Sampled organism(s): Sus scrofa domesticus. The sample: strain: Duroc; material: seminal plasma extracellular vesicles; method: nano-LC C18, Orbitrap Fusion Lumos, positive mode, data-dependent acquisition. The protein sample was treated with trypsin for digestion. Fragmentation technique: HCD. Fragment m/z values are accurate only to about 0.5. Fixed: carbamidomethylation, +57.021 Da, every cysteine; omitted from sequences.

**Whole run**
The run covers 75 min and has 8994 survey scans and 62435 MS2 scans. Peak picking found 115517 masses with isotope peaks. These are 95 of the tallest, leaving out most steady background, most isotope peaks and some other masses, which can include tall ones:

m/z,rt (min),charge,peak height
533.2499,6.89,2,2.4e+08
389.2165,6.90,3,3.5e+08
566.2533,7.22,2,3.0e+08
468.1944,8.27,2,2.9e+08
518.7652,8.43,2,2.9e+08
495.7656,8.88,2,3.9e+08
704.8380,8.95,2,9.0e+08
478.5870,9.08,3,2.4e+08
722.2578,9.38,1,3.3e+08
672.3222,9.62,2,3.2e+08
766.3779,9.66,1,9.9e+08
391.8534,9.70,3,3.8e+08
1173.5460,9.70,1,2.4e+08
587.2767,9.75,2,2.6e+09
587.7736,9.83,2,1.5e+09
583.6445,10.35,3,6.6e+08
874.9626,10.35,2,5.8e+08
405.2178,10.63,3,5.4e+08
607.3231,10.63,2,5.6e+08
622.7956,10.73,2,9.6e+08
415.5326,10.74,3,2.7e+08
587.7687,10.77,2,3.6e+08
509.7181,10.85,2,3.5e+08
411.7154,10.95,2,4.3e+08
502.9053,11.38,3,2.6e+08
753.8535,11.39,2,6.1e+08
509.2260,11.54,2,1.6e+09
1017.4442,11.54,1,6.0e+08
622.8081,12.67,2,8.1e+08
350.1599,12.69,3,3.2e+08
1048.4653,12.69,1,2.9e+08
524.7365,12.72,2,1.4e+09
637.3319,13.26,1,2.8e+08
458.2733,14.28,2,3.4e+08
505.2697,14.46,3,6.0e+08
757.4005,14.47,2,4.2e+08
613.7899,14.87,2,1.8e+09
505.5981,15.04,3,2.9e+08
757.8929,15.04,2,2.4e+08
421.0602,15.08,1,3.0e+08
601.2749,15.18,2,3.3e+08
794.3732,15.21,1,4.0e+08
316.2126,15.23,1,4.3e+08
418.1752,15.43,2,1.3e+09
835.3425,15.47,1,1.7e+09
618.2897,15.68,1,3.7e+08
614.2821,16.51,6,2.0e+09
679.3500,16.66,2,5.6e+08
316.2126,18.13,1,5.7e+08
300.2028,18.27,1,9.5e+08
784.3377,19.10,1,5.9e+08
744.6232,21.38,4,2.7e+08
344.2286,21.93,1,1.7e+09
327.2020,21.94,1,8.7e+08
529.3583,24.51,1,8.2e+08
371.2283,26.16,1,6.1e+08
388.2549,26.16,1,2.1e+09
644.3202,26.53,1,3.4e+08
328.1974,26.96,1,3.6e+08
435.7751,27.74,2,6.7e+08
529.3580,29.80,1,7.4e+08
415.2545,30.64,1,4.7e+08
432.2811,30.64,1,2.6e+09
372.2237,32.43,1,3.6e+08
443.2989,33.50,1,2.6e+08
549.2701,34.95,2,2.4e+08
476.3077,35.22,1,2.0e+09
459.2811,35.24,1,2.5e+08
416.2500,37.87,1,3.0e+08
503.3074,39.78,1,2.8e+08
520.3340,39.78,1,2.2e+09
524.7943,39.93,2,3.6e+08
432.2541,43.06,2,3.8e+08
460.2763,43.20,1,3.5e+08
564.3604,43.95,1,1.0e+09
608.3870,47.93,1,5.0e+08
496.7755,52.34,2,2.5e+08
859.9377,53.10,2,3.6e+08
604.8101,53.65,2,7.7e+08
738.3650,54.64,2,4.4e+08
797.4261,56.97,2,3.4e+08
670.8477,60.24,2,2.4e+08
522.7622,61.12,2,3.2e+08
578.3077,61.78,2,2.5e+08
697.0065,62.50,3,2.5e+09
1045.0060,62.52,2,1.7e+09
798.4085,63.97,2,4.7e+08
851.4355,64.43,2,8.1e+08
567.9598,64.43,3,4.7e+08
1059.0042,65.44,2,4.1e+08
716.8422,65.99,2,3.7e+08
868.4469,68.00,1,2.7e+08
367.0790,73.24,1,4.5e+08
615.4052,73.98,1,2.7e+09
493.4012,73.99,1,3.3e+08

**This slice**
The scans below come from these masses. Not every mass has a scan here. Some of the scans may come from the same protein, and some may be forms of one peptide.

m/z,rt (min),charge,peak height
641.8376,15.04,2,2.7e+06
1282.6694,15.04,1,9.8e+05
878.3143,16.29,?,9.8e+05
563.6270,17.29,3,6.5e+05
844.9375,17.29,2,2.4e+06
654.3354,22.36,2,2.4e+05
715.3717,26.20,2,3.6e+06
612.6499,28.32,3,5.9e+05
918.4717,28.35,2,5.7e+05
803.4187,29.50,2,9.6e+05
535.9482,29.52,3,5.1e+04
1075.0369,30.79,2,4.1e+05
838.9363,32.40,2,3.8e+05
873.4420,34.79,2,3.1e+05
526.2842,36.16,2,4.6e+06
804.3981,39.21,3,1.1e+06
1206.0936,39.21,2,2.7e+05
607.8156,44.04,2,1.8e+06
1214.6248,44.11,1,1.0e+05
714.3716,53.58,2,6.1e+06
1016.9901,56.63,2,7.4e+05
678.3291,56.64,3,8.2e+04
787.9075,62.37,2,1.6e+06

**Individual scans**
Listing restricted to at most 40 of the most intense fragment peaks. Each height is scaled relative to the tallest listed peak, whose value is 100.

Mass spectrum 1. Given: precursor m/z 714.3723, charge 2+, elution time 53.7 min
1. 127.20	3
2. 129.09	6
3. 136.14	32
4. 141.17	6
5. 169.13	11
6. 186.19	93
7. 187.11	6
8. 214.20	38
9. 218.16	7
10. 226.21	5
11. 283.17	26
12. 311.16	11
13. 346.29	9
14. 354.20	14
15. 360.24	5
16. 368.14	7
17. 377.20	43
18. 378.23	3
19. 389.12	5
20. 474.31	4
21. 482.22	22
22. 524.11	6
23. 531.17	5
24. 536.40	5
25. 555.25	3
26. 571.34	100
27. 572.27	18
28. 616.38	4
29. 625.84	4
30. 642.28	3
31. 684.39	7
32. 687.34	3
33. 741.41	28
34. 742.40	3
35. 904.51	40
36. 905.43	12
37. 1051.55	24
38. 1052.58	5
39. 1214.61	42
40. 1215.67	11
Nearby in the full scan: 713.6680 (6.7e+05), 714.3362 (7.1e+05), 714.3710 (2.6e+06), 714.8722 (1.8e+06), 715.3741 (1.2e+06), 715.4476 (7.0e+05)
Interpreted peaks:
mz,ion
571.34,y_6
186.19,a_2
377.20,b_3
1214.61,y_11
904.51,y_9
214.20,b_2
136.14,immonium Y
741.41,y_8
1051.55,y_10
572.27,y_6 13C
905.43,y_9 13C
1215.67,y_11 13C
346.29,y_4
684.39,y_7
218.16,y_2
1052.58,y_10 13C
360.24,b_3-NH3
474.31,y_5
742.40,y_8 13C
378.23,b_3 13C
687.34,b_5
Likeliest peptide: NVYFYGIPQGAKA - near certain
Source protein: Seminal plasma sperm motility inhibitor (SPMI, Q28920) (or a close relative)

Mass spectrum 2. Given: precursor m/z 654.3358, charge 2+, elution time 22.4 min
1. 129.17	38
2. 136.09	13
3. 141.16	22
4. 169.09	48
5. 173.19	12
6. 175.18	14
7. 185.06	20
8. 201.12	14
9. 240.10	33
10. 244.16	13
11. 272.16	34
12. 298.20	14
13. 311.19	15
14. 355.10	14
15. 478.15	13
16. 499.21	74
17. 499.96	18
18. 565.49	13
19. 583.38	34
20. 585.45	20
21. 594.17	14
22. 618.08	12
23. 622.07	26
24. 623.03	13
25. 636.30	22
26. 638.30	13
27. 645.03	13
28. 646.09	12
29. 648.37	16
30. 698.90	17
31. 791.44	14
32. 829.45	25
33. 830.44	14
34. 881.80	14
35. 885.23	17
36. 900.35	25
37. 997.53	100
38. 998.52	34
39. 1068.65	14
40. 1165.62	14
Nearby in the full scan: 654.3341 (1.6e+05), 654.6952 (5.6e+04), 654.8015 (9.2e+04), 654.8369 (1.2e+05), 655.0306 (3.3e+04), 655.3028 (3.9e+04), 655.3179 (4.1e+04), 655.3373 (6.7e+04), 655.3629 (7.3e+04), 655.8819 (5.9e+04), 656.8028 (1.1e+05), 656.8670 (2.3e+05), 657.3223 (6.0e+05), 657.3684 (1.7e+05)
Interpreted peaks:
mz,ion
997.53,y_9
499.21,y_9++
272.16,y_2
583.38,y_11++
998.52,y_9 13C
240.10,b_3
900.35,y_8
829.45,y_7
585.45,y_5
311.19,b_4
1165.62,y_11
175.18,y_1
830.44,y_7 13C
1068.65,y_10
Likeliest peptide: AAPAPAEDAIEPR - near certain
Source protein: Polymeric immunoglobulin receptor (Q9N2H7)

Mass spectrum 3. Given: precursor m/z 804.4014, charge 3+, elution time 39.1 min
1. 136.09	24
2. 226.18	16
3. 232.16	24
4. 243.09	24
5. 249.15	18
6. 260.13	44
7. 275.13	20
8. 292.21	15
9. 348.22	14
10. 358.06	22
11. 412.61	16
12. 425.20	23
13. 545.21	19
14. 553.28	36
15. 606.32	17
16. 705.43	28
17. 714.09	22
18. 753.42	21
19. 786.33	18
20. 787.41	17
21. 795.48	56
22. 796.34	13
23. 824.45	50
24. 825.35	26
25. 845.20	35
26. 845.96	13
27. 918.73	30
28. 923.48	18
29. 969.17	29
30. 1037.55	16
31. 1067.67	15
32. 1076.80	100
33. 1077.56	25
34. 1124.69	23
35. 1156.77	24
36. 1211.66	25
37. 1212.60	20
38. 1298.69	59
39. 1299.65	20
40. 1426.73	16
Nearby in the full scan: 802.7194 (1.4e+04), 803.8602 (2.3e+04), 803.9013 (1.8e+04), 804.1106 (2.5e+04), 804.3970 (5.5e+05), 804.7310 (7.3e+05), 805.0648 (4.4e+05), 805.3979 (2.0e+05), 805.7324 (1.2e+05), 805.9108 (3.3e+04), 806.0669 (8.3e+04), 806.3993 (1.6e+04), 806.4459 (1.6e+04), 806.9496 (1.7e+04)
Interpreted peaks:
mz,ion
1076.80,y_20++
1298.69,y_12
795.48,y_14++
824.45,y_7
260.13,b_2
553.28,y_4
845.20,y_15++
918.73,y_16++
969.17,y_17++
825.35,y_7 13C
1211.66,y_11
136.09,immonium Y
1156.77,y_21++
232.16,a_2
243.09,b_2-NH3
1124.69,y_10
425.20,y_3
714.09,y_13++
753.42,y_6
1299.65,y_12 13C
1212.60,y_11 13C
923.48,y_8
606.32,y_11++
1426.73,y_13
1037.55,y_9
1067.67,y_20-H2O++
Likeliest peptide: VCGGTTFVYQSSSNVATVKYSR - very likely
Source protein: Seminal plasma sperm motility inhibitor (SPMI, Q28920)

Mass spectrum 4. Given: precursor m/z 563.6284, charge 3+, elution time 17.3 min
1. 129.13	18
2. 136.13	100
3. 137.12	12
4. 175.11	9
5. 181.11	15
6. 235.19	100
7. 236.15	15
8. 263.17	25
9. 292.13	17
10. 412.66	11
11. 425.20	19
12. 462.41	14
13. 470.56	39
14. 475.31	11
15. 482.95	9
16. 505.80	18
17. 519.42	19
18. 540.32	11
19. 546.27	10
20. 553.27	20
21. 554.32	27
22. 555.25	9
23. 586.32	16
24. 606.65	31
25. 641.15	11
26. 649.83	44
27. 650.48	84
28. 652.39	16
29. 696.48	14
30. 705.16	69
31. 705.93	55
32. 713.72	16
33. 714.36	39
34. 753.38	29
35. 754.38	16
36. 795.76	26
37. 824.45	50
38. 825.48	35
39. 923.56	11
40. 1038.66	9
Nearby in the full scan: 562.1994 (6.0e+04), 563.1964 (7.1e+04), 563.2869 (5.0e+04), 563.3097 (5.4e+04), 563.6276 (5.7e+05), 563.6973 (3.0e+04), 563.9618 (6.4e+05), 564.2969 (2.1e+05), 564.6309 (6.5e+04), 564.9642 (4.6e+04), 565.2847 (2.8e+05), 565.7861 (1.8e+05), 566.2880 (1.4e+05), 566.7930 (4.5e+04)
Relative to scan 3, this peptide measures about 722.32 Da lighter. Shared peaks include scan 3's y_3, y_4, y_6, y_7, y_8, y_11++, y_13++ and y_14++.
Interpreted peaks:
mz,ion
235.19,a_2
136.13,immonium Y
824.45,y_7
649.83,y_12++
606.65,y_11++
753.38,y_6
795.76,y_14++
263.17,b_2
553.27,y_4
519.42,y_9++ or b_10++
425.20,y_3
713.72,y_13++
754.38,y_6 13C
652.39,y_5
462.41,y_8++
412.66,y_7++
923.56,y_8
175.11,y_1
Likeliest peptide: VYQSSSNVATVKYSR - near certain
Source protein: Seminal plasma sperm motility inhibitor (SPMI, Q28920)

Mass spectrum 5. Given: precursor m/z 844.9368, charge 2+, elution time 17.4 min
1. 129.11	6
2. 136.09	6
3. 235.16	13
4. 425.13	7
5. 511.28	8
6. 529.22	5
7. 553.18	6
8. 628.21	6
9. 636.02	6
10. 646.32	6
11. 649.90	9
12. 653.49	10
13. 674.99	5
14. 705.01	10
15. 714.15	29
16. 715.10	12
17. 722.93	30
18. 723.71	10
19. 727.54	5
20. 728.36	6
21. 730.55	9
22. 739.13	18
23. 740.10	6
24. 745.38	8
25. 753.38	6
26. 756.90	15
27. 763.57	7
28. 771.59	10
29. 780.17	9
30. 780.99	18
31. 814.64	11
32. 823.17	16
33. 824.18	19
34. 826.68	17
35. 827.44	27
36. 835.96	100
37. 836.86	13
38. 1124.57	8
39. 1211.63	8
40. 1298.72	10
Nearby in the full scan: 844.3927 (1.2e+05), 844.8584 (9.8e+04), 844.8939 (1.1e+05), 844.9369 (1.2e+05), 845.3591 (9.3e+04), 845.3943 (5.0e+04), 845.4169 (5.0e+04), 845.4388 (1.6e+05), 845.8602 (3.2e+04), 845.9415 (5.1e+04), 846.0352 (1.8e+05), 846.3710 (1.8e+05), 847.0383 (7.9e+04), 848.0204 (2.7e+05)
Same neutral mass as scan 4, at another charge and at about the same time. Shared peaks include that scan's y_3, y_4, y_6, y_7 and y_12++.
Interpreted peaks:
mz,ion
835.96,precursor-H2O++
714.15,y_13++ or b_13++
824.18,y_7
235.16,a_2
1298.72,y_12
705.01,y_13-H2O++
649.90,y_12++
1124.57,y_10
1211.63,y_11
425.13,y_3
553.18,y_4
753.38,y_6
136.09,immonium Y
Likeliest peptide: VYQSSSNVATVKYSR - near certain
Source protein: Seminal plasma sperm motility inhibitor (SPMI, Q28920)

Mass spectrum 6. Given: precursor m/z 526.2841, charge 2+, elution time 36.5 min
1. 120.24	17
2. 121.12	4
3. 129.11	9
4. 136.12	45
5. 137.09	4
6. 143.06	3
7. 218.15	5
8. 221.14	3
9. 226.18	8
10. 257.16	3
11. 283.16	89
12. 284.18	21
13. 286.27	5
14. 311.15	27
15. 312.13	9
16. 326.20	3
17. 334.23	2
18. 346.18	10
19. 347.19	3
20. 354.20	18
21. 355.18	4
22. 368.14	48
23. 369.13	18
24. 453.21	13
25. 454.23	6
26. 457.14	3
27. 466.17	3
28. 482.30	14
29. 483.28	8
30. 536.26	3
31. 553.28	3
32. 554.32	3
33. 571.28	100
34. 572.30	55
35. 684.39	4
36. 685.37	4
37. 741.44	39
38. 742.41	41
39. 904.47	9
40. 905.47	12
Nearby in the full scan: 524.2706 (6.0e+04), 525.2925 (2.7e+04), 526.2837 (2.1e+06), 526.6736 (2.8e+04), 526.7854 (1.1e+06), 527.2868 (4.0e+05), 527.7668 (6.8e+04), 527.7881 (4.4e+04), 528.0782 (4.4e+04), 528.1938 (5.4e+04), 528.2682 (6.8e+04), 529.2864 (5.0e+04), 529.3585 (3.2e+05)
Compared with scan 1, this peptide measures about 376.18 Da lighter. Shared peaks include that scan's y_2, y_4, y_6, y_7, y_8 and y_9. Moved by the same mass: scan 1's b_5 to 311.15 (b_2 here).
Interpreted peaks:
mz,ion
571.28,y_6
283.16,a_2
368.14,b_3
136.12,immonium Y
741.44,y_8
311.15,b_2
453.21,a_4
346.18,y_4
904.47,y_9
218.15,y_2
286.27,y_6++
684.39,y_7
553.28,y_6-H2O
457.14,y_5-NH3
Likeliest peptide: FYGIPQGAKA - near certain
Source protein: Seminal plasma sperm motility inhibitor (SPMI, Q28920) (or a close relative)

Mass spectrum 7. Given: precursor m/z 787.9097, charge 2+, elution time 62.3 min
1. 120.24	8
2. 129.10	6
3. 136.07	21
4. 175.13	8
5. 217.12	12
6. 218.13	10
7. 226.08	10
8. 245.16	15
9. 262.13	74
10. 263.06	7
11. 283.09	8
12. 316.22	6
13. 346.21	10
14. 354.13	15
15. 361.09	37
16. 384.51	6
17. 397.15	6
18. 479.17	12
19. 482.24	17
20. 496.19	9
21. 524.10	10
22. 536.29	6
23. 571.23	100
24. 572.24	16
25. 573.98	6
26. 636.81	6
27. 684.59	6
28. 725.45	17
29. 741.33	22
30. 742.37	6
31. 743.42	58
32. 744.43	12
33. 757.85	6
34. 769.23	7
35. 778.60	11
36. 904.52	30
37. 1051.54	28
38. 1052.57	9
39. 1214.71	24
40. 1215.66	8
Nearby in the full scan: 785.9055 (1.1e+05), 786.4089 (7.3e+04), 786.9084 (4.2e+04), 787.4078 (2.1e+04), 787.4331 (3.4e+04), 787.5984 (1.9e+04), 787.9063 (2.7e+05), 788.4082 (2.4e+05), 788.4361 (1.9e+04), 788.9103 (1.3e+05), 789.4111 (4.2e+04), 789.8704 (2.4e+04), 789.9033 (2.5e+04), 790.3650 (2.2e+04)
Compared with scan 1, the neutral mass is about 147.07 Da heavier. Recurring here: scan 1's y_4, y_6, y_7, y_8, y_9, y_10 and y_11. Shifted by that mass: scan 1's b_2 to 361.09 (b_3 here), b_3 to 524.10 (b_4 here).
Interpreted peaks:
mz,ion
571.23,y_6
262.13,b_2
743.42,b_13++
361.09,b_3
904.52,y_9
1051.54,y_10
1214.71,y_11
741.33,y_8
136.07,immonium Y
572.24,y_6 13C
245.16,b_2-NH3
346.21,y_4
524.10,b_4
1052.57,y_10 13C
496.19,a_4
1215.66,y_11 13C
742.37,y_8 13C
684.59,y_7
Likeliest peptide: FNVYFYGIPQGAKA - near certain
Source protein: Seminal plasma sperm motility inhibitor (SPMI, Q28920) (or a close relative)

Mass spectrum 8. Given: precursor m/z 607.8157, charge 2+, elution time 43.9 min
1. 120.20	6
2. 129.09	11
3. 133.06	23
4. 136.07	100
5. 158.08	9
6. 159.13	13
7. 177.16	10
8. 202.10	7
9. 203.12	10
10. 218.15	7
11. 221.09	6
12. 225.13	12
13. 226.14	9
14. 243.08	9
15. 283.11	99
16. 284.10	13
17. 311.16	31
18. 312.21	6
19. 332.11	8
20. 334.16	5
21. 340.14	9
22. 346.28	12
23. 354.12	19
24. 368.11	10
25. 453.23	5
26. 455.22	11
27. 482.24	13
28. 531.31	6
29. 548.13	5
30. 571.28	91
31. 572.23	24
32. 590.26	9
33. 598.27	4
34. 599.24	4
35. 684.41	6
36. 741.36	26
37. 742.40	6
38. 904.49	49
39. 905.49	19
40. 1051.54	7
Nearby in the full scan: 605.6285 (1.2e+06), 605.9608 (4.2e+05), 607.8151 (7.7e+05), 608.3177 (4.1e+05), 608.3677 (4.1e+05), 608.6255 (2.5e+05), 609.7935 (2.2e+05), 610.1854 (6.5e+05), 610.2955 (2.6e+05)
Compared with scan 6, this peptide measures about 163.06 Da heavier. Shared peaks include that scan's y_2, y_4, y_6, y_7 and y_9. Moved by the same mass: that scan's b_3 to 531.31 (b_4 here).
Interpreted peaks:
mz,ion
283.11,a_2
571.28,y_6
904.49,y_9
311.16,b_2
741.36,b_6 or y_8
572.23,y_6 13C
905.49,y_9 13C
346.28,y_4
1051.54,y_10
218.15,y_2
120.20,immonium F
684.41,y_7
531.31,b_4
453.23,y_9++
Likeliest peptide: YFYGIPQGAKA - near certain
Source protein: Seminal plasma sperm motility inhibitor (SPMI, Q28920) (or a close relative)

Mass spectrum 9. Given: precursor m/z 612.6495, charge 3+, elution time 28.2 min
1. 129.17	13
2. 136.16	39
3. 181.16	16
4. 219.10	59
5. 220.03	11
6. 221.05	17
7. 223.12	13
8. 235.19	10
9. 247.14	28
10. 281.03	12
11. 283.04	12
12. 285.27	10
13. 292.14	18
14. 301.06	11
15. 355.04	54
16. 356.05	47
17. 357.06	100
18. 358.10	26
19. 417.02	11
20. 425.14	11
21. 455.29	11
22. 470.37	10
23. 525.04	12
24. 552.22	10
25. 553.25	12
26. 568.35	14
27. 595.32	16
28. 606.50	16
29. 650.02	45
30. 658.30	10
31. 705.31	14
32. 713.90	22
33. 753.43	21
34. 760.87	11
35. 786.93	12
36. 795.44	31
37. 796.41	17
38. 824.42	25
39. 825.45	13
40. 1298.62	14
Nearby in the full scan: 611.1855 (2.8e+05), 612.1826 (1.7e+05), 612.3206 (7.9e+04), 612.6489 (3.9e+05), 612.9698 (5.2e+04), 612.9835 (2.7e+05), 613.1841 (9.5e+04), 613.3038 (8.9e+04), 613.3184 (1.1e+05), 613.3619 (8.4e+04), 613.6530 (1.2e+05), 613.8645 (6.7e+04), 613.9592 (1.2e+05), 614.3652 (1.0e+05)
Relative to scan 4, this peptide measures about 147.06 Da heavier. Shared peaks include scan 4's y_3, y_4, y_6, y_7, y_11++, y_12++, y_13++ and y_14++.
Interpreted peaks:
mz,ion
219.10,a_2
650.02,y_12++
136.16,immonium Y
795.44,y_14++
247.14,b_2
824.42,y_7
713.90,y_13++
753.43,y_6
606.50,y_11++
1298.62,y_12
825.45,y_7 13C
553.25,y_4
425.14,y_3
Likeliest peptide: FVYQSSSNVATVKYSR - near certain
Source protein: Seminal plasma sperm motility inhibitor (SPMI, Q28920)

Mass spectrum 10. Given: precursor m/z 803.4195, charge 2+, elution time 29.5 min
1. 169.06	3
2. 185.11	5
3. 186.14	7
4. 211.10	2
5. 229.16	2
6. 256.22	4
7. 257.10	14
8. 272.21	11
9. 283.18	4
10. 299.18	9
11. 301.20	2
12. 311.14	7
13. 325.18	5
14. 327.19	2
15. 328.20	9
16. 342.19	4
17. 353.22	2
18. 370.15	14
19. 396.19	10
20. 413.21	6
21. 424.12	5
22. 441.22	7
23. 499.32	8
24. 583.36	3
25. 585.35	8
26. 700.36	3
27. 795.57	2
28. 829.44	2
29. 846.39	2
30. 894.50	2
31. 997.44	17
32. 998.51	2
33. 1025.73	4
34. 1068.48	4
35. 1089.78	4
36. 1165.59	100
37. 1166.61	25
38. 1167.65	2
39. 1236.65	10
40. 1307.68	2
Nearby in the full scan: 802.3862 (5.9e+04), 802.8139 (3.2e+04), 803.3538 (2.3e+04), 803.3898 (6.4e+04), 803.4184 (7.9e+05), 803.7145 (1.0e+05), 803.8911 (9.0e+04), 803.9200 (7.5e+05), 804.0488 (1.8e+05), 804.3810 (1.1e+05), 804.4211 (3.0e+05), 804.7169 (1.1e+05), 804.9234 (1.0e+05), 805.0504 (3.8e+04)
Against scan 2, this peptide measures about 298.17 Da heavier. The peaks in common include scan 2's y_2, y_5, y_7, y_9, y_9++, y_10, y_11 and y_11++.
Interpreted peaks:
mz,ion
1165.59,y_11
1166.61,y_11 13C
997.44,y_9
370.15,b_4
272.21,y_2
1236.65,y_12
299.18,b_3
499.32,y_9++
585.35,y_5
441.22,b_5
413.21,a_5
424.12,b_5-NH3
185.11,b_2
1068.48,y_10
342.19,a_4
583.36,y_11++
700.36,y_6
1307.68,y_13
998.51,y_9 13C
353.22,b_4-NH3
829.44,y_7
Likeliest peptide: LANAAPAPAEDAIEPR - near certain
Source protein: Polymeric immunoglobulin receptor (Q9N2H7)

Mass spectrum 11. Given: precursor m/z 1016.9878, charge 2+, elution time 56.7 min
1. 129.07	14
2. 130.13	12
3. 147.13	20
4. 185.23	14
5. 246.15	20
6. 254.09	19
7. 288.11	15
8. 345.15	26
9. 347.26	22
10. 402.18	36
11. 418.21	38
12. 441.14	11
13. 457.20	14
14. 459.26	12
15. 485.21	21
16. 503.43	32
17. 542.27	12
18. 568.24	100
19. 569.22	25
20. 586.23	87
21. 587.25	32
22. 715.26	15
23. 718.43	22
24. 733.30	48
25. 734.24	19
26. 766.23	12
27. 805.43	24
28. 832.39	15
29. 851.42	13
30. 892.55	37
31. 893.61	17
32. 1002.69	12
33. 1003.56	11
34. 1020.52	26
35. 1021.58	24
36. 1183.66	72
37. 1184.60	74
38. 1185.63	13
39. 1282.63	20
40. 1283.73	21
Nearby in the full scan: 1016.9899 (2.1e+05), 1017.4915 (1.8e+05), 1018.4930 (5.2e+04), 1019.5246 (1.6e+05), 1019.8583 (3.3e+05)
Interpreted peaks:
mz,ion
586.23,b_6-H2O
1183.66,y_11
733.30,b_7-H2O
418.21,y_4
892.55,y_9
402.18,b_4
587.25,b_6-H2O 13C
345.15,b_3
1020.52,y_10
805.43,y_8
347.26,y_3
718.43,y_7
485.21,b_5-H2O
246.15,y_2
1282.63,y_12
147.13,y_1
734.24,b_7-H2O 13C
893.61,y_9 13C
288.11,b_2
832.39,b_8-H2O
129.07,y_1-H2O
766.23,y_14++
Likeliest peptide: [Formyl]-VCGGTTFVYQSSSNVATVK - very likely
Source protein: Seminal plasma sperm motility inhibitor (SPMI, Q28920)

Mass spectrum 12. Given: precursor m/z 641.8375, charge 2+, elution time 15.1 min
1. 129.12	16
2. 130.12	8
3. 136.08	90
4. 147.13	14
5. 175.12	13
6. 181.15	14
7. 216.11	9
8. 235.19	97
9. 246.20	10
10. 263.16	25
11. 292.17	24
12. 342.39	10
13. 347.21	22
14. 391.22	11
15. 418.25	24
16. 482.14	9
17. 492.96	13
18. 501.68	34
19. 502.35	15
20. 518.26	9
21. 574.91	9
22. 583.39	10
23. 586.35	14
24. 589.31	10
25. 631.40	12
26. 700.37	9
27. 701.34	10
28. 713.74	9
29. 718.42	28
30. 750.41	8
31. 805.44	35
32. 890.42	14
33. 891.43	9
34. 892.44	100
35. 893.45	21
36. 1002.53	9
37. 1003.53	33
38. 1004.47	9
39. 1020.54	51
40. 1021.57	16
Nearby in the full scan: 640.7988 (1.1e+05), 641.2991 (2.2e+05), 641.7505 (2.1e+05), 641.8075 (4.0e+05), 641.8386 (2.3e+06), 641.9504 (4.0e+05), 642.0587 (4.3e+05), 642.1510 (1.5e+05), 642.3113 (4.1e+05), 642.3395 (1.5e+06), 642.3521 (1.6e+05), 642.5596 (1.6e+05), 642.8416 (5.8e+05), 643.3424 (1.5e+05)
Relative to scan 5, this peptide measures about 406.20 Da lighter. Moved by the same mass: that scan's y_4 to 147.13 (y_1 here), y_6 to 347.21 (y_3 here), y_7 to 418.25 (y_4 here), y_10 to 718.42 (y_7 here), y_11 to 805.44 (y_8 here).
Interpreted peaks:
mz,ion
892.44,y_9
235.19,a_2
136.08,immonium Y
1020.54,y_10
805.44,y_8
1003.53,y_10-NH3
718.42,y_7
263.16,b_2
418.25,y_4
347.21,y_3
893.45,y_9 13C
129.12,y_1-H2O
1021.57,y_10 13C
147.13,y_1
631.40,y_6
391.22,b_3
246.20,y_2
701.34,y_7-NH3
1002.53,y_10-H2O
1004.47,y_10-NH3 13C
700.37,y_7-H2O
Likeliest peptide: VYQSSSNVATVK - near certain
Source protein: Seminal plasma sperm motility inhibitor (SPMI, Q28920)

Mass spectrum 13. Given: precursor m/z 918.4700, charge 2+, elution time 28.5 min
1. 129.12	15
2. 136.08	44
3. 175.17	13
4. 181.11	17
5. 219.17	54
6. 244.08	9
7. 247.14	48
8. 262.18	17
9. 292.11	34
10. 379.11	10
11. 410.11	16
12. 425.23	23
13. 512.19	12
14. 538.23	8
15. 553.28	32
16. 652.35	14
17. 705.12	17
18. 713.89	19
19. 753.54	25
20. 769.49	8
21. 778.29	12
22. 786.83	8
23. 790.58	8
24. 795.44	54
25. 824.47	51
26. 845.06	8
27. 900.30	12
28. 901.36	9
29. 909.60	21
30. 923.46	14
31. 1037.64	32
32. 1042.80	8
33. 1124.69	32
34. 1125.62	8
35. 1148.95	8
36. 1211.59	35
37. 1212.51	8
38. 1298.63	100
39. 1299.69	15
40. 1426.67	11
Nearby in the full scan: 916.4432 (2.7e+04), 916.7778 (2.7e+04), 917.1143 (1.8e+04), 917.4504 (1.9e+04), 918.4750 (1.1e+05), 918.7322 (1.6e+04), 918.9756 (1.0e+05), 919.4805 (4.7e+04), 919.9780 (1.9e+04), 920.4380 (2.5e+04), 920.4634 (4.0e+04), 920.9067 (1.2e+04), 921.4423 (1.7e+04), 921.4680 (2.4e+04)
The same neutral mass as scan 9, in a different charge state and at about the same time. Shared peaks include that scan's b_2, y_3, y_4, y_6, y_7, y_12, y_13++ and y_14++.
Interpreted peaks:
mz,ion
1298.63,y_12
219.17,a_2
795.44,y_14++
824.47,y_7
247.14,b_2
136.08,immonium Y
1211.59,y_11
1037.64,y_9
1124.69,y_10
553.28,y_4
753.54,y_6
425.23,y_3
909.60,precursor-H2O++
713.89,y_13++
262.18,y_2
410.11,b_3
1299.69,y_12 13C
923.46,y_8
652.35,y_5
175.17,y_1
1426.67,y_13
244.08,y_2-H2O
1125.62,y_10 13C
845.06,y_15++
538.23,b_4
1212.51,y_11 13C
Likeliest peptide: FVYQSSSNVATVKYSR - near certain
Source protein: Seminal plasma sperm motility inhibitor (SPMI, Q28920)

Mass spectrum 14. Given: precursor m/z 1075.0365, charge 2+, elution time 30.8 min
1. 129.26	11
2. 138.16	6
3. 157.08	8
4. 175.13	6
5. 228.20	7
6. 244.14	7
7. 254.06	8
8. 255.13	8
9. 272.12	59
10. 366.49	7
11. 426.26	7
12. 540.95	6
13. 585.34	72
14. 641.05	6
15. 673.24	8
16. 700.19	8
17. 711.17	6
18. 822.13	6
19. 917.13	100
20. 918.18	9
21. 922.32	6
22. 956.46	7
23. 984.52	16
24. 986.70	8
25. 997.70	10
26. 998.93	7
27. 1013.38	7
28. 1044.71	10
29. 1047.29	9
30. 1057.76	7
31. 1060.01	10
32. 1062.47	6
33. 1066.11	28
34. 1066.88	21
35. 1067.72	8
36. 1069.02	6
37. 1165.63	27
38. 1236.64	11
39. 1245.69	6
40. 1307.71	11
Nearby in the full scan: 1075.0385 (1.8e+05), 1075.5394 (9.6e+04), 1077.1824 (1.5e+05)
Against scan 10, the neutral mass is about 543.23 Da heavier. Recurring here: scan 10's y_2, y_5, y_9, y_11, y_12 and y_13. Moved by the same mass: scan 10's b_5 to 984.52 (b_11 here).
Interpreted peaks:
mz,ion
917.13,y_18++
585.34,y_5
272.12,y_2
1066.11,precursor-H2O++
1165.63,y_11
984.52,b_11
1307.71,y_13
1236.64,y_12
997.70,y_9
157.08,y_1-H2O
255.13,y_2-NH3
956.46,a_11
175.13,y_1
Likeliest peptide: GSGDARLANAAPAPAEDAIEPR - near certain
Source protein: Polymeric immunoglobulin receptor (Q9N2H7)

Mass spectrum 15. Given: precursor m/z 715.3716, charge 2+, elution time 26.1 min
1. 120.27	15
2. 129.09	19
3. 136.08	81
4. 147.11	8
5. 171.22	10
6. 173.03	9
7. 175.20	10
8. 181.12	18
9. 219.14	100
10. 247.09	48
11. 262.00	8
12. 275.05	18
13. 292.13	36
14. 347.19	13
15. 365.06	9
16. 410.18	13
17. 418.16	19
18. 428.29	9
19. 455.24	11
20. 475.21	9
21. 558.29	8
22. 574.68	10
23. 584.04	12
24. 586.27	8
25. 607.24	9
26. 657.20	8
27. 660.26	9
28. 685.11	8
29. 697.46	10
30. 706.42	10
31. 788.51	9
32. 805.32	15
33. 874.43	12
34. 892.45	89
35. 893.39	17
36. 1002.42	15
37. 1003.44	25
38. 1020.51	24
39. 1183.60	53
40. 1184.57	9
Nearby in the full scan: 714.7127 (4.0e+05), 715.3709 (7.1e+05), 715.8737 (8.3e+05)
Compared with scan 12, the neutral mass is about 147.07 Da heavier. The peaks in common include scan 12's y_1, y_3, y_4, y_8, y_9 and y_10. Shifted by that mass: that scan's b_2 to 410.18 (b_3 here).
Interpreted peaks:
mz,ion
219.14,a_2
892.45,y_9
136.08,immonium Y
1183.60,y_11
247.09,b_2
1003.44,y_10-NH3
1020.51,y_10
129.09,y_1-H2O
418.16,y_4
893.39,y_9 13C
1002.42,y_10-H2O
805.32,y_8
347.19,y_3
410.18,b_3
874.43,y_9-H2O
706.42,precursor-H2O++
1184.57,b_11
607.24,b_5-H2O
147.11,y_1
Likeliest peptide: FVYQSSSNVATVK - near certain
Source protein: Seminal plasma sperm motility inhibitor (SPMI, Q28920)

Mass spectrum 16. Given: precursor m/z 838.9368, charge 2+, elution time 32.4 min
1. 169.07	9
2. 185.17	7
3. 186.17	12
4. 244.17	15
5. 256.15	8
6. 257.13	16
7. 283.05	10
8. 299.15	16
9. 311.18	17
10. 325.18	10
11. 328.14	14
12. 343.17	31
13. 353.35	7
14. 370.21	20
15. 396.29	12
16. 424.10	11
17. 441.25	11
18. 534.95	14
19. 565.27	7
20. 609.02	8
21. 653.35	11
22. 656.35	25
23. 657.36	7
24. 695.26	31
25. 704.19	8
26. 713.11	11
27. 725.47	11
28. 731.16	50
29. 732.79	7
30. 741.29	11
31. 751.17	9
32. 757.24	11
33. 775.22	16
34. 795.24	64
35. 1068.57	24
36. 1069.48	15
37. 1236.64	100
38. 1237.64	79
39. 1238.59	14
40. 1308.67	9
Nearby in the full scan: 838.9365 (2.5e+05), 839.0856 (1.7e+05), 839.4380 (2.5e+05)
Compared with scan 10, this peptide measures about 71.03 Da heavier. Shared peaks include scan 10's b_2, b_3, b_4 and b_5. Shifted by that mass, divided by the ion's charge: that scan's y_2 to 343.17 (y_3 here), y_5 to 656.35 (y_6 here), y_9 to 1068.57 (y_10 here), y_9++ to 534.95 (y_10++ here), y_11 to 1236.64 (y_12 here).
Interpreted peaks:
mz,ion
1236.64,y_12
1237.64,y_12 13C
343.17,y_3
656.35,y_6
1068.57,y_10
370.21,b_4
299.15,b_3
1069.48,y_10 13C
534.95,y_10++
424.10,b_5-NH3
441.25,b_5
325.18,y_3-H2O
185.17,b_2
353.35,b_4-NH3
657.36,y_6 13C
Likeliest peptide: LANAAPAPAEDAIEPRA - very likely
Source protein: Polymeric immunoglobulin receptor (Q9N2H7)

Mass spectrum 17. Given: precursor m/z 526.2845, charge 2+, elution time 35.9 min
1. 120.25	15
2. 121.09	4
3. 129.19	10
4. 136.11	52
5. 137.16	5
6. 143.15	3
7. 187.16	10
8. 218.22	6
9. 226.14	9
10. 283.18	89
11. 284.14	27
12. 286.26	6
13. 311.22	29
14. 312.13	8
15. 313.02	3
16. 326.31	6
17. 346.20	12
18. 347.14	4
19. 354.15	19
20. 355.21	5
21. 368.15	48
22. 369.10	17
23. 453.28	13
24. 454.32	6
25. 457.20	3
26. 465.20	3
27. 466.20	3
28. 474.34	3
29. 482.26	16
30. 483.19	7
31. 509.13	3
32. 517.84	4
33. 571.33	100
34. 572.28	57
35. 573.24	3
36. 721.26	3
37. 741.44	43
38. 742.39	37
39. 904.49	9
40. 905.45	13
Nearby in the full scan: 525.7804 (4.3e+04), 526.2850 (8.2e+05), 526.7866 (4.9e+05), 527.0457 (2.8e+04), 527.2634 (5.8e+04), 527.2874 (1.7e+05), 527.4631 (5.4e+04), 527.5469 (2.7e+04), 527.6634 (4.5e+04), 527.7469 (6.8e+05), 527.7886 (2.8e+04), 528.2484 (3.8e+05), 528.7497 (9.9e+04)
The same precursor as scan 6. Shared peaks include that scan's b_2, b_3, y_2, y_4, y_6, y_6++, y_8 and y_9.
Interpreted peaks:
mz,ion
571.33,y_6
283.18,a_2
136.11,immonium Y
368.15,b_3
741.44,y_8
311.22,b_2
453.28,a_4
346.20,y_4
904.49,y_9
218.22,y_2
286.26,y_6++
474.34,y_5
457.20,y_5-NH3
Likeliest peptide: FYGIPQGAKA - near certain
Source protein: Seminal plasma sperm motility inhibitor (SPMI, Q28920) (or a close relative)

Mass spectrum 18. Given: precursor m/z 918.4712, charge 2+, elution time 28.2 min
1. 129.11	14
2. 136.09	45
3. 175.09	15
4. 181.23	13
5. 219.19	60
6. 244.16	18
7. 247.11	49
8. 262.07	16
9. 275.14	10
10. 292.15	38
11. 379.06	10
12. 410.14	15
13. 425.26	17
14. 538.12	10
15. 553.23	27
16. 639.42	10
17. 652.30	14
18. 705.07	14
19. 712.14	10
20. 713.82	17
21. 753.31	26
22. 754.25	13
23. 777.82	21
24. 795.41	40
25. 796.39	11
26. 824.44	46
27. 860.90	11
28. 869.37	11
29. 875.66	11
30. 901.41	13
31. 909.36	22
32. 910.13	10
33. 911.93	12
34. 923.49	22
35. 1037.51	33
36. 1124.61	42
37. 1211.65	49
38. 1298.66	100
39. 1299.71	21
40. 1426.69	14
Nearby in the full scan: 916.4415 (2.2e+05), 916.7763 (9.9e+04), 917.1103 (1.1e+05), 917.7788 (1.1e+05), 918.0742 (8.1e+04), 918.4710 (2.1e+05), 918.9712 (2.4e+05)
The same neutral mass as scan 9, at another charge and at about the same time. Recurring here: that scan's b_2, y_3, y_4, y_6, y_7, y_12, y_13++ and y_14++.
Interpreted peaks:
mz,ion
1298.66,y_12
219.19,a_2
1211.65,y_11
247.11,b_2
824.44,y_7
136.09,immonium Y
1124.61,y_10
795.41,y_14++
1037.51,y_9
553.23,y_4
753.31,y_6
923.49,y_8
909.36,precursor-H2O++
1299.71,y_12 13C
244.16,y_2-H2O
425.26,y_3
713.82,y_13++
262.07,y_2
175.09,y_1
410.14,b_3
652.30,y_5
1426.69,y_13
705.07,y_13-H2O++
754.25,y_6 13C
538.12,b_4
Likeliest peptide: FVYQSSSNVATVKYSR - near certain
Source protein: Seminal plasma sperm motility inhibitor (SPMI, Q28920)

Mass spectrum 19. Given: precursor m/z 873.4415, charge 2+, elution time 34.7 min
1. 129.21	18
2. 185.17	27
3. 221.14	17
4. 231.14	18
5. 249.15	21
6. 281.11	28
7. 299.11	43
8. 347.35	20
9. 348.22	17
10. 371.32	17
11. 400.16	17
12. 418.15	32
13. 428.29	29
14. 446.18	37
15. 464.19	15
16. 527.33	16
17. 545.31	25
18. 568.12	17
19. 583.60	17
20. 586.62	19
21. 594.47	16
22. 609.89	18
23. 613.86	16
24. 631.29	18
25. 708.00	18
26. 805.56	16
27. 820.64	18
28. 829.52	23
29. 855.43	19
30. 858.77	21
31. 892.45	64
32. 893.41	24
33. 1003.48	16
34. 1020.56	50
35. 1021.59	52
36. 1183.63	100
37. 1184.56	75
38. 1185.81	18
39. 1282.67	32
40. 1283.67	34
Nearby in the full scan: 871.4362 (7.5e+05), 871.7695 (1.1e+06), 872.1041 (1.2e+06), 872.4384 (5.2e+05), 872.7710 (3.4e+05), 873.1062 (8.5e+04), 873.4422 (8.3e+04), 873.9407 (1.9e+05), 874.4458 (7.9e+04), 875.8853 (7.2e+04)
Compared with scan 15, the neutral mass is about 316.14 Da heavier. Recurring here: scan 15's y_3, y_4, y_8, y_9, y_10 and y_11.
Interpreted peaks:
mz,ion
1183.63,y_11
1184.56,y_11 13C
892.45,y_9
1020.56,y_10
299.11,b_4-H2O
446.18,b_5-H2O
1282.67,y_12
418.15,y_4
545.31,b_6-H2O
893.41,y_9 13C
347.35,y_3
631.29,y_6
400.16,y_4-H2O
1003.48,y_10-NH3
805.56,y_8
464.19,b_5
Likeliest peptide: GGTTFVYQSSSNVATVK - near certain
Source protein: Seminal plasma sperm motility inhibitor (SPMI, Q28920)

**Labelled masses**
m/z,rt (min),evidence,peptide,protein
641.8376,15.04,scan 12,VYQSSSNVATVK,SPMI
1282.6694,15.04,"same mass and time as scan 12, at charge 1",VYQSSSNVATVK,SPMI
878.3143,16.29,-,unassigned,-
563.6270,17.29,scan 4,VYQSSSNVATVKYSR,SPMI
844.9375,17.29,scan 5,VYQSSSNVATVKYSR,SPMI
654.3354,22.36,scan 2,AAPAPAEDAIEPR,Polymeric immunoglobulin receptor (Q9N2H7)
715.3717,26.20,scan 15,FVYQSSSNVATVK,SPMI
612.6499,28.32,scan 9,FVYQSSSNVATVKYSR,SPMI
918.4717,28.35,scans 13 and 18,FVYQSSSNVATVKYSR,SPMI
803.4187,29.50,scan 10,LANAAPAPAEDAIEPR,Polymeric immunoglobulin receptor (Q9N2H7)
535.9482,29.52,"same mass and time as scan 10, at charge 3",LANAAPAPAEDAIEPR,Polymeric immunoglobulin receptor (Q9N2H7)
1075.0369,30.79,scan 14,GSGDARLANAAPAPAEDAIEPR,Polymeric immunoglobulin receptor (Q9N2H7)
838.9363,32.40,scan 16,LANAAPAPAEDAIEPRA,Polymeric immunoglobulin receptor (Q9N2H7)
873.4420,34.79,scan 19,GGTTFVYQSSSNVATVK,SPMI
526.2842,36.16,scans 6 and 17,FYGIPQGAKA,SPMI (or a close relative)
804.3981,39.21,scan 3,VCGGTTFVYQSSSNVATVKYSR,SPMI
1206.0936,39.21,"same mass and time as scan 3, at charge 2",VCGGTTFVYQSSSNVATVKYSR,SPMI
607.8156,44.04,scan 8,YFYGIPQGAKA,SPMI (or a close relative)
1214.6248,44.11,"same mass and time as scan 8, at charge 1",YFYGIPQGAKA,SPMI (or a close relative)
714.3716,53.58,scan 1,NVYFYGIPQGAKA,SPMI (or a close relative)
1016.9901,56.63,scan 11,[Formyl]-VCGGTTFVYQSSSNVATVK,SPMI
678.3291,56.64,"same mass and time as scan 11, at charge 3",[Formyl]-VCGGTTFVYQSSSNVATVK,SPMI
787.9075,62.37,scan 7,FNVYFYGIPQGAKA,SPMI (or a close relative)

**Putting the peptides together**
- Scans 1, 3, 4, 5, 6, 7, 8, 9, 11, 12, 13, 15, 17, 18 and 19: 11 peptides of Seminal plasma sperm motility inhibitor (SPMI, Q28920). These scans cover residues 94-115 and 124-137 of its 137 residues. 4 of the peptides could also come from a close relative.
- Scans 2, 10, 14 and 16: 4 peptides of Polymeric immunoglobulin receptor (Q9N2H7). These scans cover residues 563-585 of its 758 residues.